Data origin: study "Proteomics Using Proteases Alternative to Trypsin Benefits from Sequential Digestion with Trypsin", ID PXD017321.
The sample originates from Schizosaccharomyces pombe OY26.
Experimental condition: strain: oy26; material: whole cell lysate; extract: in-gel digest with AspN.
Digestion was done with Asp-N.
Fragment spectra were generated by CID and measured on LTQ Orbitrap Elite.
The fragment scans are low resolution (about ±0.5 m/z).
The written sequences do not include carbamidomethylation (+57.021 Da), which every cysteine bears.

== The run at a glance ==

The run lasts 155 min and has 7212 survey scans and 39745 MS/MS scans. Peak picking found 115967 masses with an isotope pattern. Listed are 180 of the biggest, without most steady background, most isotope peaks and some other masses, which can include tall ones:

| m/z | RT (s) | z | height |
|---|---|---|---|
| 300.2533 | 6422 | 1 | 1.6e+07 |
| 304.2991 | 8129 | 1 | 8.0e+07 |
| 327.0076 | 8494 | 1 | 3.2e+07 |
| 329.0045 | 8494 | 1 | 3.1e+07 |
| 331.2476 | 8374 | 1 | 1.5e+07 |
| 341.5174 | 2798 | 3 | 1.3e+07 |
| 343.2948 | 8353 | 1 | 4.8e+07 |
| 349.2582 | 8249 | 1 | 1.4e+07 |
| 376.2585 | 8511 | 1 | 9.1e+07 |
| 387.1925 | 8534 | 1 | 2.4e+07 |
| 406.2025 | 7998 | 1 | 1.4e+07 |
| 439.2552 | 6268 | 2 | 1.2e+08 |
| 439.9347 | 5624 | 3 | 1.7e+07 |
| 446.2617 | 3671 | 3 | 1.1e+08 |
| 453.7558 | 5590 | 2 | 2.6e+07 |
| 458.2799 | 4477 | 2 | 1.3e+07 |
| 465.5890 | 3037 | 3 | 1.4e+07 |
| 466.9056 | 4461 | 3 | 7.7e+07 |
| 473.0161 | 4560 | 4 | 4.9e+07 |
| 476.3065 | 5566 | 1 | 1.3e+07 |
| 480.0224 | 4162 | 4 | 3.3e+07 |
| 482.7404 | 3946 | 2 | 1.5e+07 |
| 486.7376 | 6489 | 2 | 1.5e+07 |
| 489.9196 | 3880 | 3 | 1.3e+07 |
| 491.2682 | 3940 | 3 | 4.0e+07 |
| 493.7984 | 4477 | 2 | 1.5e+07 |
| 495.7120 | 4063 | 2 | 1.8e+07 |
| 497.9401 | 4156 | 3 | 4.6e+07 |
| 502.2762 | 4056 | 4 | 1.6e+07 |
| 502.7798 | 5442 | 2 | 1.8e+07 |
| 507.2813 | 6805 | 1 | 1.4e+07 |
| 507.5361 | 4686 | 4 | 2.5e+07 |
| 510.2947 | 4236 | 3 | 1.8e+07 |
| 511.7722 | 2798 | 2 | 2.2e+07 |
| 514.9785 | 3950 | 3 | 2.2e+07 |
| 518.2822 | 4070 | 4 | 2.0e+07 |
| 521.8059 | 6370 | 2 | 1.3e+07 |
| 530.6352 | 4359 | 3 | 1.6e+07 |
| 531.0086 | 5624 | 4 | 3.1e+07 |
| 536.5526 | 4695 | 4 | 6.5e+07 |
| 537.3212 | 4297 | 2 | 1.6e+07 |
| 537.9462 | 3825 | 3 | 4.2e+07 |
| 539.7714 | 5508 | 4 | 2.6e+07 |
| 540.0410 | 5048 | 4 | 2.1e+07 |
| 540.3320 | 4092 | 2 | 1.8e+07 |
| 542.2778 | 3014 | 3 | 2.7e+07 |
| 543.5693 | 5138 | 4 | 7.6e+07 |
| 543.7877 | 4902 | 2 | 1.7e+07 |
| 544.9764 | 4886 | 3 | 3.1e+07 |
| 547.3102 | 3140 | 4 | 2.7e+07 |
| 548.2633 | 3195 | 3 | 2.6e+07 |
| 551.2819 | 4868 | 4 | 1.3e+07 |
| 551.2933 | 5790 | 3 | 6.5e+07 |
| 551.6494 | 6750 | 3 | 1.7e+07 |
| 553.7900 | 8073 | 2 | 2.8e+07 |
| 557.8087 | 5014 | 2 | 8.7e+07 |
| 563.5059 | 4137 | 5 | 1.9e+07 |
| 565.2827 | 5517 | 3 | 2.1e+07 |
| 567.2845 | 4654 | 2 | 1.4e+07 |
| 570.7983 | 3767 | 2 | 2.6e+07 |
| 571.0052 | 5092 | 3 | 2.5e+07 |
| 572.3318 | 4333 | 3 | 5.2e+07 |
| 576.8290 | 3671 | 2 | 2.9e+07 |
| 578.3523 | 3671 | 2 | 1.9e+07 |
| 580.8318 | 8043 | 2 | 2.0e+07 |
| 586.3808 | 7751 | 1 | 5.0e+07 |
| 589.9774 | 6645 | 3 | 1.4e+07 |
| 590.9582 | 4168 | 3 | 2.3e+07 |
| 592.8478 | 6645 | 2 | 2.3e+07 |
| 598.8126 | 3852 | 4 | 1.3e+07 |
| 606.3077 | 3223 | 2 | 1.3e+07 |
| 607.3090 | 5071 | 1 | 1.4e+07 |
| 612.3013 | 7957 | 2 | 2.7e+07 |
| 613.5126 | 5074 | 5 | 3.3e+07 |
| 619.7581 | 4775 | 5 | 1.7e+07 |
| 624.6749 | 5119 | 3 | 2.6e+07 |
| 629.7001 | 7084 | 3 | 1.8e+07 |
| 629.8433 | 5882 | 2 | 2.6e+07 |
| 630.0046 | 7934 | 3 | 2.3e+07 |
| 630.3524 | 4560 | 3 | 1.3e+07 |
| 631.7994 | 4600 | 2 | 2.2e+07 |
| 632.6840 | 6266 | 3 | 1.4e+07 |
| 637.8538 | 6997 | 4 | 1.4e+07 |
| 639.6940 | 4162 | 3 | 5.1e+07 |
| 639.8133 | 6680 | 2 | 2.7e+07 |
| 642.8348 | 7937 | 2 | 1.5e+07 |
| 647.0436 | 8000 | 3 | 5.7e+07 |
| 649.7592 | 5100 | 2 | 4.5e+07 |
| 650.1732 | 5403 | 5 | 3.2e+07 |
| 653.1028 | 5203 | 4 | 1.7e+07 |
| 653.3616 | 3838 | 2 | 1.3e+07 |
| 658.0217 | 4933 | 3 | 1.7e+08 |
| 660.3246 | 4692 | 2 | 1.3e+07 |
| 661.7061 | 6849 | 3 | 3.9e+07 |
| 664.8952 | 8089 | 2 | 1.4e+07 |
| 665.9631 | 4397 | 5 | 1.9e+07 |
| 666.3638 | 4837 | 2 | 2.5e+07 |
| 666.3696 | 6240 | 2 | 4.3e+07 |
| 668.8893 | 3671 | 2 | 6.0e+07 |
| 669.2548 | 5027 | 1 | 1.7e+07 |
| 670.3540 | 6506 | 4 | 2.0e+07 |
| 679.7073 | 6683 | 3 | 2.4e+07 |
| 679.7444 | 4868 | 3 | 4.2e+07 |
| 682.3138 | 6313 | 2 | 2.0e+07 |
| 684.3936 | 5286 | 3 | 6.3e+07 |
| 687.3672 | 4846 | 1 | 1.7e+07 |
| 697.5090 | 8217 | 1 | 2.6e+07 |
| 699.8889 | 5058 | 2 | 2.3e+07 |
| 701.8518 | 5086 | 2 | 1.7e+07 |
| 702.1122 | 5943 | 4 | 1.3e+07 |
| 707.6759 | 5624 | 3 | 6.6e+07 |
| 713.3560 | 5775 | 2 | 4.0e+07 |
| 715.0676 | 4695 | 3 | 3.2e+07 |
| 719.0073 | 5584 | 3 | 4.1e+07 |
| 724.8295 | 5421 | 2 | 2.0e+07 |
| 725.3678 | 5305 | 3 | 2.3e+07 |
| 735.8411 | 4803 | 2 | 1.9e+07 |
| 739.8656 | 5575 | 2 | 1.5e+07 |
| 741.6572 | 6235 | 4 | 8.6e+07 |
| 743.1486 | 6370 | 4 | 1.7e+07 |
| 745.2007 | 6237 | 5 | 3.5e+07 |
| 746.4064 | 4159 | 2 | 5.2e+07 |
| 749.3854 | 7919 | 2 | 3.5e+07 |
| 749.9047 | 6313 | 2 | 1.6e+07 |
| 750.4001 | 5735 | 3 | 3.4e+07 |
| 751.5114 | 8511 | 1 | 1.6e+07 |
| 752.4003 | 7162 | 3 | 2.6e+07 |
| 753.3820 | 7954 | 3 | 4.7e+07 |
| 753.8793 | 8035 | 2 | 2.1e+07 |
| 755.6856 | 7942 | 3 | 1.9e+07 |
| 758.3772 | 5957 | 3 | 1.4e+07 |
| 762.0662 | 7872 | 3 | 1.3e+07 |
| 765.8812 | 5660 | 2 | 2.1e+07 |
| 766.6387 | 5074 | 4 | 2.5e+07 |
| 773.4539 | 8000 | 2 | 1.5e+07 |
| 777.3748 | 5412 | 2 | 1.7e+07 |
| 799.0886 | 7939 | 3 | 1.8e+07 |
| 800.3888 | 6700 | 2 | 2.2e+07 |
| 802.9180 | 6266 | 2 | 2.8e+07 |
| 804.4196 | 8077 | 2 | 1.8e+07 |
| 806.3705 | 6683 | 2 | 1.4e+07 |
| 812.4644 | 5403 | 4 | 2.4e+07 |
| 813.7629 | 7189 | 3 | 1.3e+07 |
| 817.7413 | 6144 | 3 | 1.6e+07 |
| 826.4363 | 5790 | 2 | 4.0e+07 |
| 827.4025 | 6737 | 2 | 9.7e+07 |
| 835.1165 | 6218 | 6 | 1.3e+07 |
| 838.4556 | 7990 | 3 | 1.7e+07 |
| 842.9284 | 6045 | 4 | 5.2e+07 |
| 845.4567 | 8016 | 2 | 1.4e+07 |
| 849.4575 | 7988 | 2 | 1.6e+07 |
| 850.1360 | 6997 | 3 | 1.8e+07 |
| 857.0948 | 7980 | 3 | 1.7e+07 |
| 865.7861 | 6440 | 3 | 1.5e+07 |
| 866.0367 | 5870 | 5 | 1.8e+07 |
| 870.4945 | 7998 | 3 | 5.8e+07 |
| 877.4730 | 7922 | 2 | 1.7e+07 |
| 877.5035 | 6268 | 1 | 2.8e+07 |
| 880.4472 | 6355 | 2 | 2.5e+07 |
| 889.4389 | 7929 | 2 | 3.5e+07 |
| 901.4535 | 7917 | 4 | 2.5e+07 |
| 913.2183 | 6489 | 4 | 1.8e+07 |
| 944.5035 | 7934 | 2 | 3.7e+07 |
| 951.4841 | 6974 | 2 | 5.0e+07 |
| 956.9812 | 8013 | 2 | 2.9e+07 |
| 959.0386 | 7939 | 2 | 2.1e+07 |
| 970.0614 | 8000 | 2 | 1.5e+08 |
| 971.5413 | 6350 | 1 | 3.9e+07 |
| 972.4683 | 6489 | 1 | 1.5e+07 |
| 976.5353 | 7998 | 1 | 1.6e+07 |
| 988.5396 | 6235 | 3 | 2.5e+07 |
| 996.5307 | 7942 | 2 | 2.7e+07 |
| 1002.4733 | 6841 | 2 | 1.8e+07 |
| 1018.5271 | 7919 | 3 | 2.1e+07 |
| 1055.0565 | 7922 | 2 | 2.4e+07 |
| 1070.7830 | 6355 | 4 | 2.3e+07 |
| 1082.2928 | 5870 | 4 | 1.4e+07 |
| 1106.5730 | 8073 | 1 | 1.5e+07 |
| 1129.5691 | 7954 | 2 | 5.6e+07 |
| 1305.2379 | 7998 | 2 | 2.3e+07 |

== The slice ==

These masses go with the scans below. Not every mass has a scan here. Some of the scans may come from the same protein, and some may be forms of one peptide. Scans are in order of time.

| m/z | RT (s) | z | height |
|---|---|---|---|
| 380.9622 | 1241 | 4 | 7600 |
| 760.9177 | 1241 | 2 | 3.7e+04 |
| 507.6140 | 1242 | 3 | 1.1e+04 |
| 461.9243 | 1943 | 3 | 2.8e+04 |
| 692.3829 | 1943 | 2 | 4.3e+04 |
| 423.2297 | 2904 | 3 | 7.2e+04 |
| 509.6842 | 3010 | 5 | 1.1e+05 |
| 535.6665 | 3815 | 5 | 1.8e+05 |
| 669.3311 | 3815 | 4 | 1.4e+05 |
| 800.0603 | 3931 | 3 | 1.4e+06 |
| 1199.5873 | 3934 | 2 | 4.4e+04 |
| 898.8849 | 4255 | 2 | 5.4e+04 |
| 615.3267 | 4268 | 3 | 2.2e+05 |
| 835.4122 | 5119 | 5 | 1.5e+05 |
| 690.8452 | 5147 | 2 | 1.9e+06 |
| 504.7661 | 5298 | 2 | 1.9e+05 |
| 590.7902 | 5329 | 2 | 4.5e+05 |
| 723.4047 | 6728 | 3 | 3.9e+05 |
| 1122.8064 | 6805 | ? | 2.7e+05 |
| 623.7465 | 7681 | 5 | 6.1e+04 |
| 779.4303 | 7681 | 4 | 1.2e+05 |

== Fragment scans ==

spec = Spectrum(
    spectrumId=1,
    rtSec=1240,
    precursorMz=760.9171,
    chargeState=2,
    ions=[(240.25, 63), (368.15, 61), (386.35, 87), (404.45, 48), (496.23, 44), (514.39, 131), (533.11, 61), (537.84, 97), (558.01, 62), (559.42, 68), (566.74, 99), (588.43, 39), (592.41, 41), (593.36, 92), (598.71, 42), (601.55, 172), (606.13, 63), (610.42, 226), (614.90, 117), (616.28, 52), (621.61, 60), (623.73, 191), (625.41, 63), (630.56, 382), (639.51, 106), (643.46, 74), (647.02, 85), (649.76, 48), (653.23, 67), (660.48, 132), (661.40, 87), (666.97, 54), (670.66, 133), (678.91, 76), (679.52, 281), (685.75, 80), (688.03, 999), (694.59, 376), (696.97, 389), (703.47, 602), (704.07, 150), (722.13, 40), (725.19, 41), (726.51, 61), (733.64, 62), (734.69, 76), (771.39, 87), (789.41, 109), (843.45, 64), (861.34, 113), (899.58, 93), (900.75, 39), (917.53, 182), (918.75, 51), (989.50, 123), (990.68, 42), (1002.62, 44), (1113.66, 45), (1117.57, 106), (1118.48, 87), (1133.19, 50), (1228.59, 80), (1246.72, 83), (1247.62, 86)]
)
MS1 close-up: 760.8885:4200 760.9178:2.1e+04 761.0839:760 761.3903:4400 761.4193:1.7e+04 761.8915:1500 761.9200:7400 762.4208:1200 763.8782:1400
Matches:
#1 DGESSKKEKKEKK (99%)
Source protein: Nucleolar protein 58 (nop58, Q9P7S7)
Explained peaks: 660.48 is y5, 789.41 is y6, 917.53 is y7, 566.74 is y9^2+, 610.42 is y10^2+, 703.47 is y12^2+, 861.34 is b8, 989.50 is b9, 1117.57 is b10, 1246.72 is b11, 688.03 is b12^2+, 643.46 is y5-NH3, 771.39 is y6-H2O, 899.58 is y7-H2O, 601.55 is y10-H2O^2+, 694.59 is y12-H2O^2+, 843.45 is b8-H2O, 1228.59 is b11-H2O, 386.35 is y6-H2O^2+ or y3-H2O, 514.39 is y4-H2O or y8-H2O^2+, 900.75 is y7-H2O 13C, 990.68 is b9 13C, 1118.48 is b10 13C

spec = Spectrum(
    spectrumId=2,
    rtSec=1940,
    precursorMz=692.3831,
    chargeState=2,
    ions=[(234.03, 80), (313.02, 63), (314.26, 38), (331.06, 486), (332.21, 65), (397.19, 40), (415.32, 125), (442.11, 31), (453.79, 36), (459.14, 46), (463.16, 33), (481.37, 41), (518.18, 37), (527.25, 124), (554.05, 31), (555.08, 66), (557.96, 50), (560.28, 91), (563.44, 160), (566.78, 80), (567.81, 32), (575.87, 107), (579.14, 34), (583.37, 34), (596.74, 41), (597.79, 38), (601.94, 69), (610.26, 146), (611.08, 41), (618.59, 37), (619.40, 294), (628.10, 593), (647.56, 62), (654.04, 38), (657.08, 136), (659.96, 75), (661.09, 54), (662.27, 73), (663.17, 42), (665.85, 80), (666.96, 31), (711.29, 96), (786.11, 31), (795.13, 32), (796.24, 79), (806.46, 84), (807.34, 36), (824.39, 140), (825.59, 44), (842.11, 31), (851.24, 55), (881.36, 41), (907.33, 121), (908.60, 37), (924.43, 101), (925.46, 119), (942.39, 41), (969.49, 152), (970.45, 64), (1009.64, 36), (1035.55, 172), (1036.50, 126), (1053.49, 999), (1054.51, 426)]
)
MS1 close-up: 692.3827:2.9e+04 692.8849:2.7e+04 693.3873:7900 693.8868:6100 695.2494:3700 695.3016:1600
Matches:
#1 EERPAKITKPSQ (99%)
Source protein: Protein gar2 (gar2, P41891)
Explained peaks: 234.03 is y2, 331.06 is y3, 459.14 is y4, 560.28 is y5, 969.49 is y9, 563.44 is y10^2+, 628.10 is y11^2+, 711.29 is b6, 824.39 is b7, 925.46 is b8, 1053.49 is b9, 527.25 is b9^2+, 575.87 is b10^2+, 313.02 is y3-H2O, 442.11 is y4-NH3, 397.19 is b3-H2O, 806.46 is b7-H2O, 907.33 is b8-H2O, 1035.55 is b9-H2O, 970.45 is y9 13C, 1054.51 is b9 13C

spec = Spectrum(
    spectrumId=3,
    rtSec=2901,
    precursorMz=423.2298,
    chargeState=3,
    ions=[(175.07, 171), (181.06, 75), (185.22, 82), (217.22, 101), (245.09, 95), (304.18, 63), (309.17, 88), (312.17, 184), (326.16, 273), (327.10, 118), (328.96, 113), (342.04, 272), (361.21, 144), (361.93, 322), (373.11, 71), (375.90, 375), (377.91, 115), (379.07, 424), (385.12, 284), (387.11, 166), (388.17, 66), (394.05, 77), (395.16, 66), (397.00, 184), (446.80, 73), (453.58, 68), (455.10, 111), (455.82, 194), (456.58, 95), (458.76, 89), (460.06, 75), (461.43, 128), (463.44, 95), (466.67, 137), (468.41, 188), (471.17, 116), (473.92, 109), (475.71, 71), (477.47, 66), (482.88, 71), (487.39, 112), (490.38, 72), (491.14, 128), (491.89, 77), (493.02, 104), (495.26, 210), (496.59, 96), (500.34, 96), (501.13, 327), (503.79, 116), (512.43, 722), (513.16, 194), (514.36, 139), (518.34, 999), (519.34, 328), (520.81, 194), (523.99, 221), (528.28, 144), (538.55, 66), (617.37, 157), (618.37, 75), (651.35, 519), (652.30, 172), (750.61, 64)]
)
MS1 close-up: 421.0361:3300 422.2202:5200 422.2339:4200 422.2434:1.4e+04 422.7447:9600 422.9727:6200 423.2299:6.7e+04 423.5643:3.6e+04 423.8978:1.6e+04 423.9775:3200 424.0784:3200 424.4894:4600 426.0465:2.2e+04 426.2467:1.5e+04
Matches:
#1 DEIRHVLTER (99%)
Source protein: Serine/threonine-protein kinase sid2 (sid2, Q09898)
Explained peaks: 175.07 is y1, 304.18 is y2, 518.34 is y4, 617.37 is y5, 309.17 is y5^2+, 377.91 is y6^2+, 455.82 is y7^2+, 512.43 is y8^2+, 245.09 is b2, 651.35 is b5, 326.16 is b5^2+, 375.90 is b6^2+, 482.88 is b8^2+, 500.34 is y4-H2O, 446.80 is y7-H2O^2+, 519.34 is y4 13C, 618.37 is y5 13C, 652.30 is b5 13C

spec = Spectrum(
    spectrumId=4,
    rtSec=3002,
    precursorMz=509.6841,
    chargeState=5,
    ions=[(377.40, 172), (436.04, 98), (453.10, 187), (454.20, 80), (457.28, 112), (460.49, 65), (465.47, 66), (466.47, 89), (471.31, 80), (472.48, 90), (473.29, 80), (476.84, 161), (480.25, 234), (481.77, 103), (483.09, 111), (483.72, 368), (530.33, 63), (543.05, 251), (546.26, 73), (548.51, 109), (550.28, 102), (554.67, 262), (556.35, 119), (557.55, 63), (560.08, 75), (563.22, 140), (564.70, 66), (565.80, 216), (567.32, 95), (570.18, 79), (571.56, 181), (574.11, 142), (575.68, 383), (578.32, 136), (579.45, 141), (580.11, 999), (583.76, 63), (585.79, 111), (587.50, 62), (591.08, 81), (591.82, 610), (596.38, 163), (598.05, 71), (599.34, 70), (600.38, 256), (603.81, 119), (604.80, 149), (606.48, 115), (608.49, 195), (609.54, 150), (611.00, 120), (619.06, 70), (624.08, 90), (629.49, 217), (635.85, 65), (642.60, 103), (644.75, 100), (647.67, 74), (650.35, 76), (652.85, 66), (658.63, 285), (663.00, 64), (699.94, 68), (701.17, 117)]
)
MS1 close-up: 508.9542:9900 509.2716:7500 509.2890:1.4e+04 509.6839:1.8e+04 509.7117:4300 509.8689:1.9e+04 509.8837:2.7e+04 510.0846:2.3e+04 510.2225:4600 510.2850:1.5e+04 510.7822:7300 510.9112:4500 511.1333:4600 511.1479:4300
Matches:
#1 DNTNKSINRVQKEIGLKMKAKE (70%)
Source protein: Serine--tRNA ligase, cytoplasmic (SPAC29A4.15, O14018), if the peptide is right
Explained peaks: 591.82 is y15^3+

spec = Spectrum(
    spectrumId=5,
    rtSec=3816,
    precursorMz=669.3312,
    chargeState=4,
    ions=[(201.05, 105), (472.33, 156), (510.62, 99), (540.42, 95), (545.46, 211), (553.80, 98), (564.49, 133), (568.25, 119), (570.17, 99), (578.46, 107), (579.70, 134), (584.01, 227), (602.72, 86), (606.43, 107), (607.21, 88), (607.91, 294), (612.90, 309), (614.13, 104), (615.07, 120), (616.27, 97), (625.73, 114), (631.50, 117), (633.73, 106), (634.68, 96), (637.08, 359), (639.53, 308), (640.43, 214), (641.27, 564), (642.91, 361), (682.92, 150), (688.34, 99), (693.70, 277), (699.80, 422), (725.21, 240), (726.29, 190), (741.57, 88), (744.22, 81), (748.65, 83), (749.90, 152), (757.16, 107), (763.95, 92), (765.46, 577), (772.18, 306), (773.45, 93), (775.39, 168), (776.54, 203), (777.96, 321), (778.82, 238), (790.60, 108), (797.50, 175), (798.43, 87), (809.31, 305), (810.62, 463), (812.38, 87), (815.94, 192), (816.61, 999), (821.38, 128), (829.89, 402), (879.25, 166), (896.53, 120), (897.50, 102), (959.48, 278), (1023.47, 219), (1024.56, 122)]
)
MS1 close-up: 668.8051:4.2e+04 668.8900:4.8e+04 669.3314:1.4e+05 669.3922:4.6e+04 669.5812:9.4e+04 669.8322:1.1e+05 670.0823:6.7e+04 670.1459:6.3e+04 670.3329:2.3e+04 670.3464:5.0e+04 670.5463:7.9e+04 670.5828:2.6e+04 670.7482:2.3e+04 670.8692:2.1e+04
Matches:
#1 DIDSAKKCVEMNGHFIAGRPCRL (98%)
Source protein: Protein gar2 (gar2, P41891)
Explained peaks: 699.80 is y12^2+, 829.89 is y14^2+, 879.25 is y15^2+, 1023.47 is y17^2+, 777.96 is y20^3+, 639.53 is b11^2+, 812.38 is y7-NH3, 201.05 is a2, 545.46 is y4 or y9^2+, 725.21 is b13^2+ or y18^3+

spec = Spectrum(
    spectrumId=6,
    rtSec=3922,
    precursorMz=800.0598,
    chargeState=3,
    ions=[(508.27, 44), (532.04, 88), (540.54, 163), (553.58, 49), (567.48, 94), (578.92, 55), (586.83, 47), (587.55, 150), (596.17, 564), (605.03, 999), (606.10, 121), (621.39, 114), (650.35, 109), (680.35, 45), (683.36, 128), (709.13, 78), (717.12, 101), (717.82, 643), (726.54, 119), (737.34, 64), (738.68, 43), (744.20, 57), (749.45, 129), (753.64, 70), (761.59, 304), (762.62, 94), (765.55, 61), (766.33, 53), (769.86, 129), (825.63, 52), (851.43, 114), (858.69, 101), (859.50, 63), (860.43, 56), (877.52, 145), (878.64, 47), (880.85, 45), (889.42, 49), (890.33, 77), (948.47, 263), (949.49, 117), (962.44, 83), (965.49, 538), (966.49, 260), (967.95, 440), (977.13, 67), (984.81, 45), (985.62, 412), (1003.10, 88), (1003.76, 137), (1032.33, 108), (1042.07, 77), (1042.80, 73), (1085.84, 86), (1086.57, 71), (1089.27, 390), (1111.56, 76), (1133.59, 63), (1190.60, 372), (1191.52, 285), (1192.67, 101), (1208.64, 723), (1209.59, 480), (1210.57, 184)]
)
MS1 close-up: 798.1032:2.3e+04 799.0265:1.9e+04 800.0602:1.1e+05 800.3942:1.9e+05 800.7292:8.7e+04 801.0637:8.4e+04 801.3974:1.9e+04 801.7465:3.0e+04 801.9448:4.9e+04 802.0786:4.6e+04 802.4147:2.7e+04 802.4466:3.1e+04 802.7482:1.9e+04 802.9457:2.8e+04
Matches:
#1 DLSNPRPANPQPYAQQRAGNFG (99%)
Source protein: Protein gar2 (gar2, P41891)
Explained peaks: 621.39 is y6, 749.45 is y7, 877.52 is y8, 948.47 is y9, 1111.56 is y10, 1208.64 is y11, 605.03 is y11^2+, 717.82 is y13^2+, 858.69 is y16^2+, 1042.07 is y19^2+, 1085.84 is y20^2+, 683.36 is b6, 851.43 is b8, 965.49 is b9, 532.04 is b10^2+, 1190.60 is b11, 596.17 is b11^2+, 761.59 is b14^2+, 825.63 is b15^2+, 889.42 is b16^2+, 967.95 is b17^2+, 1003.10 is b18^2+, 586.83 is b11-H2O^2+, 878.64 is y8 13C, 949.49 is y9 13C, 966.49 is b9 13C, 1191.52 is b11 13C, 1209.59 is y11 13C

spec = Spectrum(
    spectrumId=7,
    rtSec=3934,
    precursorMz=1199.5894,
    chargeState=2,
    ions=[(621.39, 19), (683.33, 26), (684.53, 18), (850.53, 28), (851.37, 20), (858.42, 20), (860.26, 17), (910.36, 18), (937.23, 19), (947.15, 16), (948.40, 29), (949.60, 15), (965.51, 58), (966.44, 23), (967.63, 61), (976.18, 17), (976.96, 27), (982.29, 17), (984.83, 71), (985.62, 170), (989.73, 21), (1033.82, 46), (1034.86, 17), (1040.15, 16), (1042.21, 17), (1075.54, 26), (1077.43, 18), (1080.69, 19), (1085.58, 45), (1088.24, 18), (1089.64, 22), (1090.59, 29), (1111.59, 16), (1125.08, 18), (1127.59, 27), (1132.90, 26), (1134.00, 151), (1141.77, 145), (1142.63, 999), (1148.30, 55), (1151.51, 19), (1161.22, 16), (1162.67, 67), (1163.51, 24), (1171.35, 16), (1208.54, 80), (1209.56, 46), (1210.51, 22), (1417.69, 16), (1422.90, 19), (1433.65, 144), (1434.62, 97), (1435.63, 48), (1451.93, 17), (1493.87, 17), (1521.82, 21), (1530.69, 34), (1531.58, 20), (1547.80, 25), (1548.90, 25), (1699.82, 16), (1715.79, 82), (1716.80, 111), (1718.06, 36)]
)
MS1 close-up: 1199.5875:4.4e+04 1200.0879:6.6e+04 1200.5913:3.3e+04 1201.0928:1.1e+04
The same neutral mass as scan 6, in a different charge state and at about the same time. Shared peaks include that scan's b6, b8, b9, y11, y16^2+ and y20^2+.
Matches:
#1 DLSNPRPANPQPYAQQRAGNFG (99%)
Source protein: Protein gar2 (gar2, P41891)
Explained peaks: 1208.54 is y11, 1433.65 is y13, 1547.80 is y14, 1715.79 is y16, 858.42 is y16^2+, 1085.58 is y20^2+, 1141.77 is y21^2+, 683.33 is b6, 851.37 is b8, 965.51 is b9, 1521.82 is b14, 1530.69 is y14-NH3, 966.44 is b9 13C, 1209.56 is y11 13C, 1434.62 is y13 13C, 1531.58 is y14-NH3 13C, 1548.90 is y14 13C

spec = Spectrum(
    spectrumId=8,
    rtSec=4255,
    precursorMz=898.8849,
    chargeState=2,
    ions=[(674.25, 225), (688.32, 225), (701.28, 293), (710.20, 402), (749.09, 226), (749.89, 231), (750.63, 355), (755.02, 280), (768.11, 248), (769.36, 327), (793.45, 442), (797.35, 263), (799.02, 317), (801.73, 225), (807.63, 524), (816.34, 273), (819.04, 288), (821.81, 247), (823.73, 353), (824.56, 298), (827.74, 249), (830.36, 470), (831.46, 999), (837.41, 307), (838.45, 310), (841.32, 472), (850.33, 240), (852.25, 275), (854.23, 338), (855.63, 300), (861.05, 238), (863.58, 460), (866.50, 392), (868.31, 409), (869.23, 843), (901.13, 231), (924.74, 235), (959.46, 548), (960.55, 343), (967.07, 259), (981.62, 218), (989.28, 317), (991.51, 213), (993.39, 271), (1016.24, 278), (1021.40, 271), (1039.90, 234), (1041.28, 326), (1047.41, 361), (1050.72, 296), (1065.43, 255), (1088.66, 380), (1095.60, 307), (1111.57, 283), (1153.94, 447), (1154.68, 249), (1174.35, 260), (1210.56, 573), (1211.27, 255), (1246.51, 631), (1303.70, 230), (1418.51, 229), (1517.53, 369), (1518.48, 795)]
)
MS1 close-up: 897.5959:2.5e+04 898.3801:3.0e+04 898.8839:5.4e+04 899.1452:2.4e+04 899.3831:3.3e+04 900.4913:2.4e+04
Matches:
#1 DAVTKDAEESQEDVEM isolated at M+1 (99%)
Source protein: Nucleolar protein 58 (nop58, Q9P7S7)
Explained peaks: 837.41 is y7, 1095.60 is y9, 701.28 is b7, 830.36 is b8, 959.46 is b9, 1174.35 is b11, 1303.70 is b12, 1418.51 is b13, 1517.53 is b14, 960.55 is b9 13C

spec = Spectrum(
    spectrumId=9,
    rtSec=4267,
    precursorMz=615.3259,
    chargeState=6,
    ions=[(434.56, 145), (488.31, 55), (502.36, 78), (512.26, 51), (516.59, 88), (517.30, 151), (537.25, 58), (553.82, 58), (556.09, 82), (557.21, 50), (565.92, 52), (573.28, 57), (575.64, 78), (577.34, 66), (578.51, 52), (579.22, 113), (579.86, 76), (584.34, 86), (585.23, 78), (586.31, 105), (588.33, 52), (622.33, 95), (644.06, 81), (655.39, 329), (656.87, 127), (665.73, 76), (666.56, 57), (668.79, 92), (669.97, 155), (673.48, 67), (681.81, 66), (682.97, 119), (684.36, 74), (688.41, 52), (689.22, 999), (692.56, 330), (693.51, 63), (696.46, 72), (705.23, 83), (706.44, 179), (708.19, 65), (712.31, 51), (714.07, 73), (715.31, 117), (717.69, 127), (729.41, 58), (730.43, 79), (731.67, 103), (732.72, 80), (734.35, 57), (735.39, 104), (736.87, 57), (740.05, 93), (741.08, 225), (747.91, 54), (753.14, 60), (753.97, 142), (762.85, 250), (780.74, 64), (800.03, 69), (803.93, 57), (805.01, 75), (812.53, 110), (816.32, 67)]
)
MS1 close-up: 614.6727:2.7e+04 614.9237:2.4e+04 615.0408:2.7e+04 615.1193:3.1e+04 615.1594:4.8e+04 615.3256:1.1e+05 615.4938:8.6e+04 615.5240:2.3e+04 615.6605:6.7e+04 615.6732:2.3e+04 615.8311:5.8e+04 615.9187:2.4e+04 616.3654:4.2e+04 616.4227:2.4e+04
Matches:
#1 DNNEIIRKWAPEGVTVEKKNCLSHHEVLTRL isolated at M+1 (40%)
#2 DN(+0.98)NEIIRKWAPEGVTVEKKNCLSHHEVLTRL (30%)
#3 DNN(+0.98)EIIRKWAPEGVTVEKKNCLSHHEVLTRL (25%)
The 1 Da shift has two readings: isotope or deamidation.
Source protein: Serine--tRNA ligase, cytoplasmic (SPAC29A4.15, O14018)
Explained peaks (best match): 502.36 is y4, 730.43 is y6, 740.05 is y12^2+, 655.39 is y16^3+, 586.31 is b5, 584.34 is y5-NH3

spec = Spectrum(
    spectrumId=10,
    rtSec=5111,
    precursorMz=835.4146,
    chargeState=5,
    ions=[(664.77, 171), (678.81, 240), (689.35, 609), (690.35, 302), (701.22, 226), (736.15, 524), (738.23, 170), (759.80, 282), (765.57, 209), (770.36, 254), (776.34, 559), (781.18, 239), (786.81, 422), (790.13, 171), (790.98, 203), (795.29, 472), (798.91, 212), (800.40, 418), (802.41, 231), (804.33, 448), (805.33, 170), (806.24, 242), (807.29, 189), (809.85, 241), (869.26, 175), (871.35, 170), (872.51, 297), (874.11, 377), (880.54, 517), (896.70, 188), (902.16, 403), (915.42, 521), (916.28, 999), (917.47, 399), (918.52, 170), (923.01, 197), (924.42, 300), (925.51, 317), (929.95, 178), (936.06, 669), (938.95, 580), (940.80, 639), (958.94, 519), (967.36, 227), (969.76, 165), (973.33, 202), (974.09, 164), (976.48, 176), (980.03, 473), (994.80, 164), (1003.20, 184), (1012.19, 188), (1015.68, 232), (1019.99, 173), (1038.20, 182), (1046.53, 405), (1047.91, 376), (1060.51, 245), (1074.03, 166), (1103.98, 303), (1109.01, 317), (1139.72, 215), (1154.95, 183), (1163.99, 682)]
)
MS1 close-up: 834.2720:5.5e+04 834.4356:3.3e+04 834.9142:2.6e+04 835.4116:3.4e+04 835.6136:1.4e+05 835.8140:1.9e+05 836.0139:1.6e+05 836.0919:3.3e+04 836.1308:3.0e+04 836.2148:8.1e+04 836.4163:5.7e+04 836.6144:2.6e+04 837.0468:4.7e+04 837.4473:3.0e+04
Matches:
#1 DGQSGRSKGYGYVDFETPEAAKAAVAANGTKEIDGRMVNL (90%)
Source protein: Protein gar2 (gar2, P41891)
Explained peaks: 689.35 is y6, 804.33 is y7, 1046.53 is y9, 874.11 is b16^2+, 924.42 is b17^2+, 690.35 is y6 13C, 805.33 is y7 13C

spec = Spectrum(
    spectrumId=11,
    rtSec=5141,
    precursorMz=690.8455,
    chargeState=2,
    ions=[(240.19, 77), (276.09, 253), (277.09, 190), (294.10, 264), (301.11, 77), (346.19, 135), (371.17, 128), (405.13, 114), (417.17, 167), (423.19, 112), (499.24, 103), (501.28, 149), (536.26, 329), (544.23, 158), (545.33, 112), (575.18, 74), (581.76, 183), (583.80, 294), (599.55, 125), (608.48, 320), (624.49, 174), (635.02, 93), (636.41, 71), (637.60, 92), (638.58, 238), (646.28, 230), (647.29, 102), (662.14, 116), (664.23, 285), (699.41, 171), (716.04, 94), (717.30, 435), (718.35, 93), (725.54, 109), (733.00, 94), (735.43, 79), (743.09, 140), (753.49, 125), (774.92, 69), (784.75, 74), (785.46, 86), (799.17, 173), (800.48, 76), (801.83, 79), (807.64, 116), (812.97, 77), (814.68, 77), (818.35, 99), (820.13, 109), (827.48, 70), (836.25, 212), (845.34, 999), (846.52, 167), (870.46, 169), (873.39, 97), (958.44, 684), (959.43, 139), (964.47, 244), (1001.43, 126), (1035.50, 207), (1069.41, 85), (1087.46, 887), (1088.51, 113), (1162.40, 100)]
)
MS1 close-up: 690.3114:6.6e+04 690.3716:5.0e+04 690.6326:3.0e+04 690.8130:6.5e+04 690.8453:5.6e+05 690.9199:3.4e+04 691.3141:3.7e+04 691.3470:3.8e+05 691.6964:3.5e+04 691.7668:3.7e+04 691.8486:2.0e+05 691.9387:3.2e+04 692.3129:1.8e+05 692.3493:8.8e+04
Matches:
#1 DVMAKTAQLEQF (99%)
Source protein: Serine--tRNA ligase, cytoplasmic (SPAC29A4.15, O14018)
Explained peaks: 294.10 is y2, 423.19 is y3, 536.26 is y4, 664.23 is y5, 735.43 is y6, 836.25 is y7, 964.47 is y8, 1035.50 is y9, 583.80 is y10^2+, 346.19 is b3, 417.17 is b4, 646.28 is b6, 717.30 is b7, 845.34 is b8, 958.44 is b9, 1087.46 is b10, 608.48 is b11^2+, 276.09 is y2-H2O, 405.13 is y3-H2O, 818.35 is y7-H2O, 827.48 is b8-H2O, 1069.41 is b10-H2O, 718.35 is b7 13C, 846.52 is b8 13C, 959.43 is b9 13C, 1088.51 is b10 13C

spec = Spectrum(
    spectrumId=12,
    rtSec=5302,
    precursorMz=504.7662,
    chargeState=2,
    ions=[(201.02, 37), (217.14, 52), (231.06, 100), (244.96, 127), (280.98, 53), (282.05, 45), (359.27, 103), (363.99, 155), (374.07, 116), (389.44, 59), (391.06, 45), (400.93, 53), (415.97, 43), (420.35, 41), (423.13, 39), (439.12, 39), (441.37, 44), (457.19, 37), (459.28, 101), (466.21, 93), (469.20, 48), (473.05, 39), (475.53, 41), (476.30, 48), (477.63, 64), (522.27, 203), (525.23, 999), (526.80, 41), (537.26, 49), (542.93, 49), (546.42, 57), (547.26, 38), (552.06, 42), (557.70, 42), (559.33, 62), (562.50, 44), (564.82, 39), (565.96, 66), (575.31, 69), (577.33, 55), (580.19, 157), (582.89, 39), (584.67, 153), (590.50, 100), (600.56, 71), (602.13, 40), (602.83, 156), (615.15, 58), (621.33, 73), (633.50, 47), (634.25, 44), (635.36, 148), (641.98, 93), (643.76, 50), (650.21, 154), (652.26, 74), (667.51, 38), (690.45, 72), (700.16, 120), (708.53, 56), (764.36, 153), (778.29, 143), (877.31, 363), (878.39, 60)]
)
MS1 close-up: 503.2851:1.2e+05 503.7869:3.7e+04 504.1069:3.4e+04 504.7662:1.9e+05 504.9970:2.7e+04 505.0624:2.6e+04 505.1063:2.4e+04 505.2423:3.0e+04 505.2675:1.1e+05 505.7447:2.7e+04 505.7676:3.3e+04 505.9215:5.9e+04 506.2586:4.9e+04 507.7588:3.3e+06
Matches:
#1 DEELYKVI (99%)
Source protein: Serine--tRNA ligase, cytoplasmic (SPAC29A4.15, O14018)
Explained peaks: 231.06 is y2, 359.27 is y3, 522.27 is y4, 635.36 is y5, 764.36 is y6, 244.96 is b2, 374.07 is b3, 650.21 is b5, 778.29 is b6, 877.31 is b7, 469.20 is b4-H2O, 878.39 is b7 13C

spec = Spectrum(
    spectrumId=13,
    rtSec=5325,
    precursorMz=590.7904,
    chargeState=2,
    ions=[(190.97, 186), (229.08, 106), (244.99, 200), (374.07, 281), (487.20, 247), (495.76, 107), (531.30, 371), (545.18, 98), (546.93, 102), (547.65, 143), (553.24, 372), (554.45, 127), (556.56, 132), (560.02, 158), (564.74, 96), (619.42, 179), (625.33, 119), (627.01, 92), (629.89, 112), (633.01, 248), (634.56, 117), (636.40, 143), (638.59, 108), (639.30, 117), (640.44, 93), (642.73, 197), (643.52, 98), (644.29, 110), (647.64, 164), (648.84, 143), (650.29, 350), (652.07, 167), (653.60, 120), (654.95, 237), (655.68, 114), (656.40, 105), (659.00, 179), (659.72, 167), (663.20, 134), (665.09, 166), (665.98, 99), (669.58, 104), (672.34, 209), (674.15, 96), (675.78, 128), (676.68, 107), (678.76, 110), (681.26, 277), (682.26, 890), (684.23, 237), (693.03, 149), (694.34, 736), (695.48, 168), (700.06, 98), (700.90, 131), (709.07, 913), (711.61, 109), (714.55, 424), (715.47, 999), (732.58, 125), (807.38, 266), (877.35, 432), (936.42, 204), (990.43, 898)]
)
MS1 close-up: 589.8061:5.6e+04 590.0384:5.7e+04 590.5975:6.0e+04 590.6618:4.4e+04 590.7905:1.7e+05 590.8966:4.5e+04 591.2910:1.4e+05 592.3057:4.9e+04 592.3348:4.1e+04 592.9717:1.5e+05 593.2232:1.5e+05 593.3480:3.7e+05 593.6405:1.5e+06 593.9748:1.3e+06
Compared with scan 12, the neutral mass is about 172.05 Da heavier. The peaks in common include that scan's b2, b3, b5 and b7. Shifted by that mass: that scan's y3 to 531.30 (y5 here), y4 to 694.34 (y6 here), y5 to 807.38 (y7 here), y6 to 936.42 (y8 here).
Matches:
#1 DEELYKVIDG (99%)
Source protein: Serine--tRNA ligase, cytoplasmic (SPAC29A4.15, O14018)
Explained peaks: 190.97 is y2, 531.30 is y5, 694.34 is y6, 807.38 is y7, 936.42 is y8, 244.99 is b2, 374.07 is b3, 487.20 is b4, 650.29 is b5, 877.35 is b7, 990.43 is b8, 553.24 is b9^2+, 695.48 is y6 13C

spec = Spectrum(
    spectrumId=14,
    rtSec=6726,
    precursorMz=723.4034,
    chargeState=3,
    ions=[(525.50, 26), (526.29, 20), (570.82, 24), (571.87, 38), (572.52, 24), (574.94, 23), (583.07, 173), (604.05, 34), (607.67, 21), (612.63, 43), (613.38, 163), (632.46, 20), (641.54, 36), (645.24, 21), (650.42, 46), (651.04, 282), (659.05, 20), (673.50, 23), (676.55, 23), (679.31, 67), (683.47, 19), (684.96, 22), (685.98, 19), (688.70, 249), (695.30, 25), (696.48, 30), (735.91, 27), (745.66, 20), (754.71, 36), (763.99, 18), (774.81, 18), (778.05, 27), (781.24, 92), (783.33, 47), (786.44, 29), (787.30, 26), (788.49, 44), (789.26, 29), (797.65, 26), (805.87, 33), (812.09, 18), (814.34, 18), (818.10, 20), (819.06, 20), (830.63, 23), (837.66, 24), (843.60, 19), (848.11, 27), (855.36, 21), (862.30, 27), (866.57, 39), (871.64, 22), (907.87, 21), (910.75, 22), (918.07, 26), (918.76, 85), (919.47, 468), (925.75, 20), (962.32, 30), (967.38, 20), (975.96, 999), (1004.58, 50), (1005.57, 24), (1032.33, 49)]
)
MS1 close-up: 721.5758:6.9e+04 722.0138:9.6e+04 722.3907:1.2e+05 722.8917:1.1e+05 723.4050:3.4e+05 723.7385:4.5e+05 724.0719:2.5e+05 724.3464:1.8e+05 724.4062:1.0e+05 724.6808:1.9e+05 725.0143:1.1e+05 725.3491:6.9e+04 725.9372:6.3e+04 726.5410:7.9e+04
Matches:
#1 DPKLGNAINKLPGLEFEIIS (90%)
Source protein: Nucleolar protein 58 (nop58, Q9P7S7)
Explained peaks: 1004.58 is y9, 696.48 is b7, 583.07 is b11^2+, 781.24 is b15^2+, 919.47 is b17^2+, 613.38 is b17^3+, 975.96 is b18^2+, 688.70 is b19^3+, 651.04 is b13-H2O^2+ or b18^3+, 1005.57 is y9 13C

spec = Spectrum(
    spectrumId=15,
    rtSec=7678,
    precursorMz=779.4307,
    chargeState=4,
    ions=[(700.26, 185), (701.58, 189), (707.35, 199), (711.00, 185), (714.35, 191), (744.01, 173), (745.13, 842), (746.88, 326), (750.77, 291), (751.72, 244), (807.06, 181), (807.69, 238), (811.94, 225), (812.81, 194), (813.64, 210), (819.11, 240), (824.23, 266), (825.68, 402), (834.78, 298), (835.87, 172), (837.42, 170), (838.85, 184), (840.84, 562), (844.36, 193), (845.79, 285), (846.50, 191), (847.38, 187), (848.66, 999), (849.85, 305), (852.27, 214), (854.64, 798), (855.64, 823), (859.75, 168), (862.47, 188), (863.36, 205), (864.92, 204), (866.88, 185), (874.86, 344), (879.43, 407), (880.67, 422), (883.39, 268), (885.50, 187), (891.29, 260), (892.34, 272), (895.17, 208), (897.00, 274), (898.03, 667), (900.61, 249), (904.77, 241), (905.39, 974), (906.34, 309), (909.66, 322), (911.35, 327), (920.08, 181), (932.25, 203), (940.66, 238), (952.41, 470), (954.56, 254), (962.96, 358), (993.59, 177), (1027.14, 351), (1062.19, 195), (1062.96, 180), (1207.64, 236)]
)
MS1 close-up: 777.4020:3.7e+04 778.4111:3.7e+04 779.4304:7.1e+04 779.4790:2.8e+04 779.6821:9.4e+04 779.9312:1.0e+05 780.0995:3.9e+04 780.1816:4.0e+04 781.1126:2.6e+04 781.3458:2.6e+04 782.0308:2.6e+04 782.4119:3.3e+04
Matches:
#1 DFYKSLELPYRIVAIVSGALNNAAAKKY (90%)
Source protein: Serine--tRNA ligase, cytoplasmic (SPAC29A4.15, O14018)
Explained peaks: 879.43 is y8, 1207.64 is y12, 852.27 is y17^2+, 825.68 is y23^3+, 854.64 is y24^3+, 883.39 is b7, 848.66 is b14^2+, 905.39 is b15^2+, 954.56 is b16^2+, 1062.19 is b19^2+

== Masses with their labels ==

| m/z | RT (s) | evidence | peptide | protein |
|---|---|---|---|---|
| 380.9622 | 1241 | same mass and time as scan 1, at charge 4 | DGESSKKEKKEKK | nop58 |
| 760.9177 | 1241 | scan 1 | DGESSKKEKKEKK | nop58 |
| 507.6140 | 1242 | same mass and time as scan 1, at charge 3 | DGESSKKEKKEKK | nop58 |
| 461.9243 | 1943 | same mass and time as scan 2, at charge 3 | EERPAKITKPSQ | gar2 |
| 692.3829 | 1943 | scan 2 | EERPAKITKPSQ | gar2 |
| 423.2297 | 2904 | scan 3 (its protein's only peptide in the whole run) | DEIRHVLTER | sid2 (rests on one peptide) |
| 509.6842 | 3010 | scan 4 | DNTNKSINRVQKEIGLKMKAKE (uncertain) | SPAC29A4.15, if the peptide is right |
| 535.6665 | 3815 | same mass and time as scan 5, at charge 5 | DIDSAKKCVEMNGHFIAGRPCRL | gar2 |
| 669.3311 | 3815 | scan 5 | DIDSAKKCVEMNGHFIAGRPCRL | gar2 |
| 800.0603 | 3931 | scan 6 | DLSNPRPANPQPYAQQRAGNFG | gar2 |
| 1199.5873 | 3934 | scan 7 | DLSNPRPANPQPYAQQRAGNFG | gar2 |
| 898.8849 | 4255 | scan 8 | DAVTKDAEESQEDVEM isolated at M+1 | nop58 |
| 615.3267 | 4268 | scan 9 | DNNEIIRKWAPEGVTVEKKNCLSHHEVLTRL isolated at M+1 (uncertain) | SPAC29A4.15 |
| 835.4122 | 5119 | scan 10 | DGQSGRSKGYGYVDFETPEAAKAAVAANGTKEIDGRMVNL | gar2 |
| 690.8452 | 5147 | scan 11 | DVMAKTAQLEQF | SPAC29A4.15 |
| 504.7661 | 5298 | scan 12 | DEELYKVI | SPAC29A4.15 |
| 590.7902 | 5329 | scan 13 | DEELYKVIDG | SPAC29A4.15 |
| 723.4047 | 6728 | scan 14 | DPKLGNAINKLPGLEFEIIS | nop58 |
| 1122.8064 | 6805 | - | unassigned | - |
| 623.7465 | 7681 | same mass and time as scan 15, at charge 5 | DFYKSLELPYRIVAIVSGALNNAAAKKY | SPAC29A4.15 |
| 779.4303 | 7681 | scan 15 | DFYKSLELPYRIVAIVSGALNNAAAKKY | SPAC29A4.15 |

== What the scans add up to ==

- Scans 1, 8 and 14: 3 peptides of Nucleolar protein 58 (nop58, Q9P7S7). These scans cover residues 90-109, 432-447 and 465-477 of its 508 residues.
- Scans 2, 5, 6, 7 and 10: 4 peptides of Protein gar2 (gar2, P41891). These scans cover residues 246-257, 297-358 and 416-438 of its 500 residues.
- Scans 9, 11, 12, 13 and 15: 5 peptides of Serine--tRNA ligase, cytoplasmic (SPAC29A4.15, O14018). These scans cover residues 123-153, 208-229 and 317-344 of its 450 residues. Scan 4 may belong here too.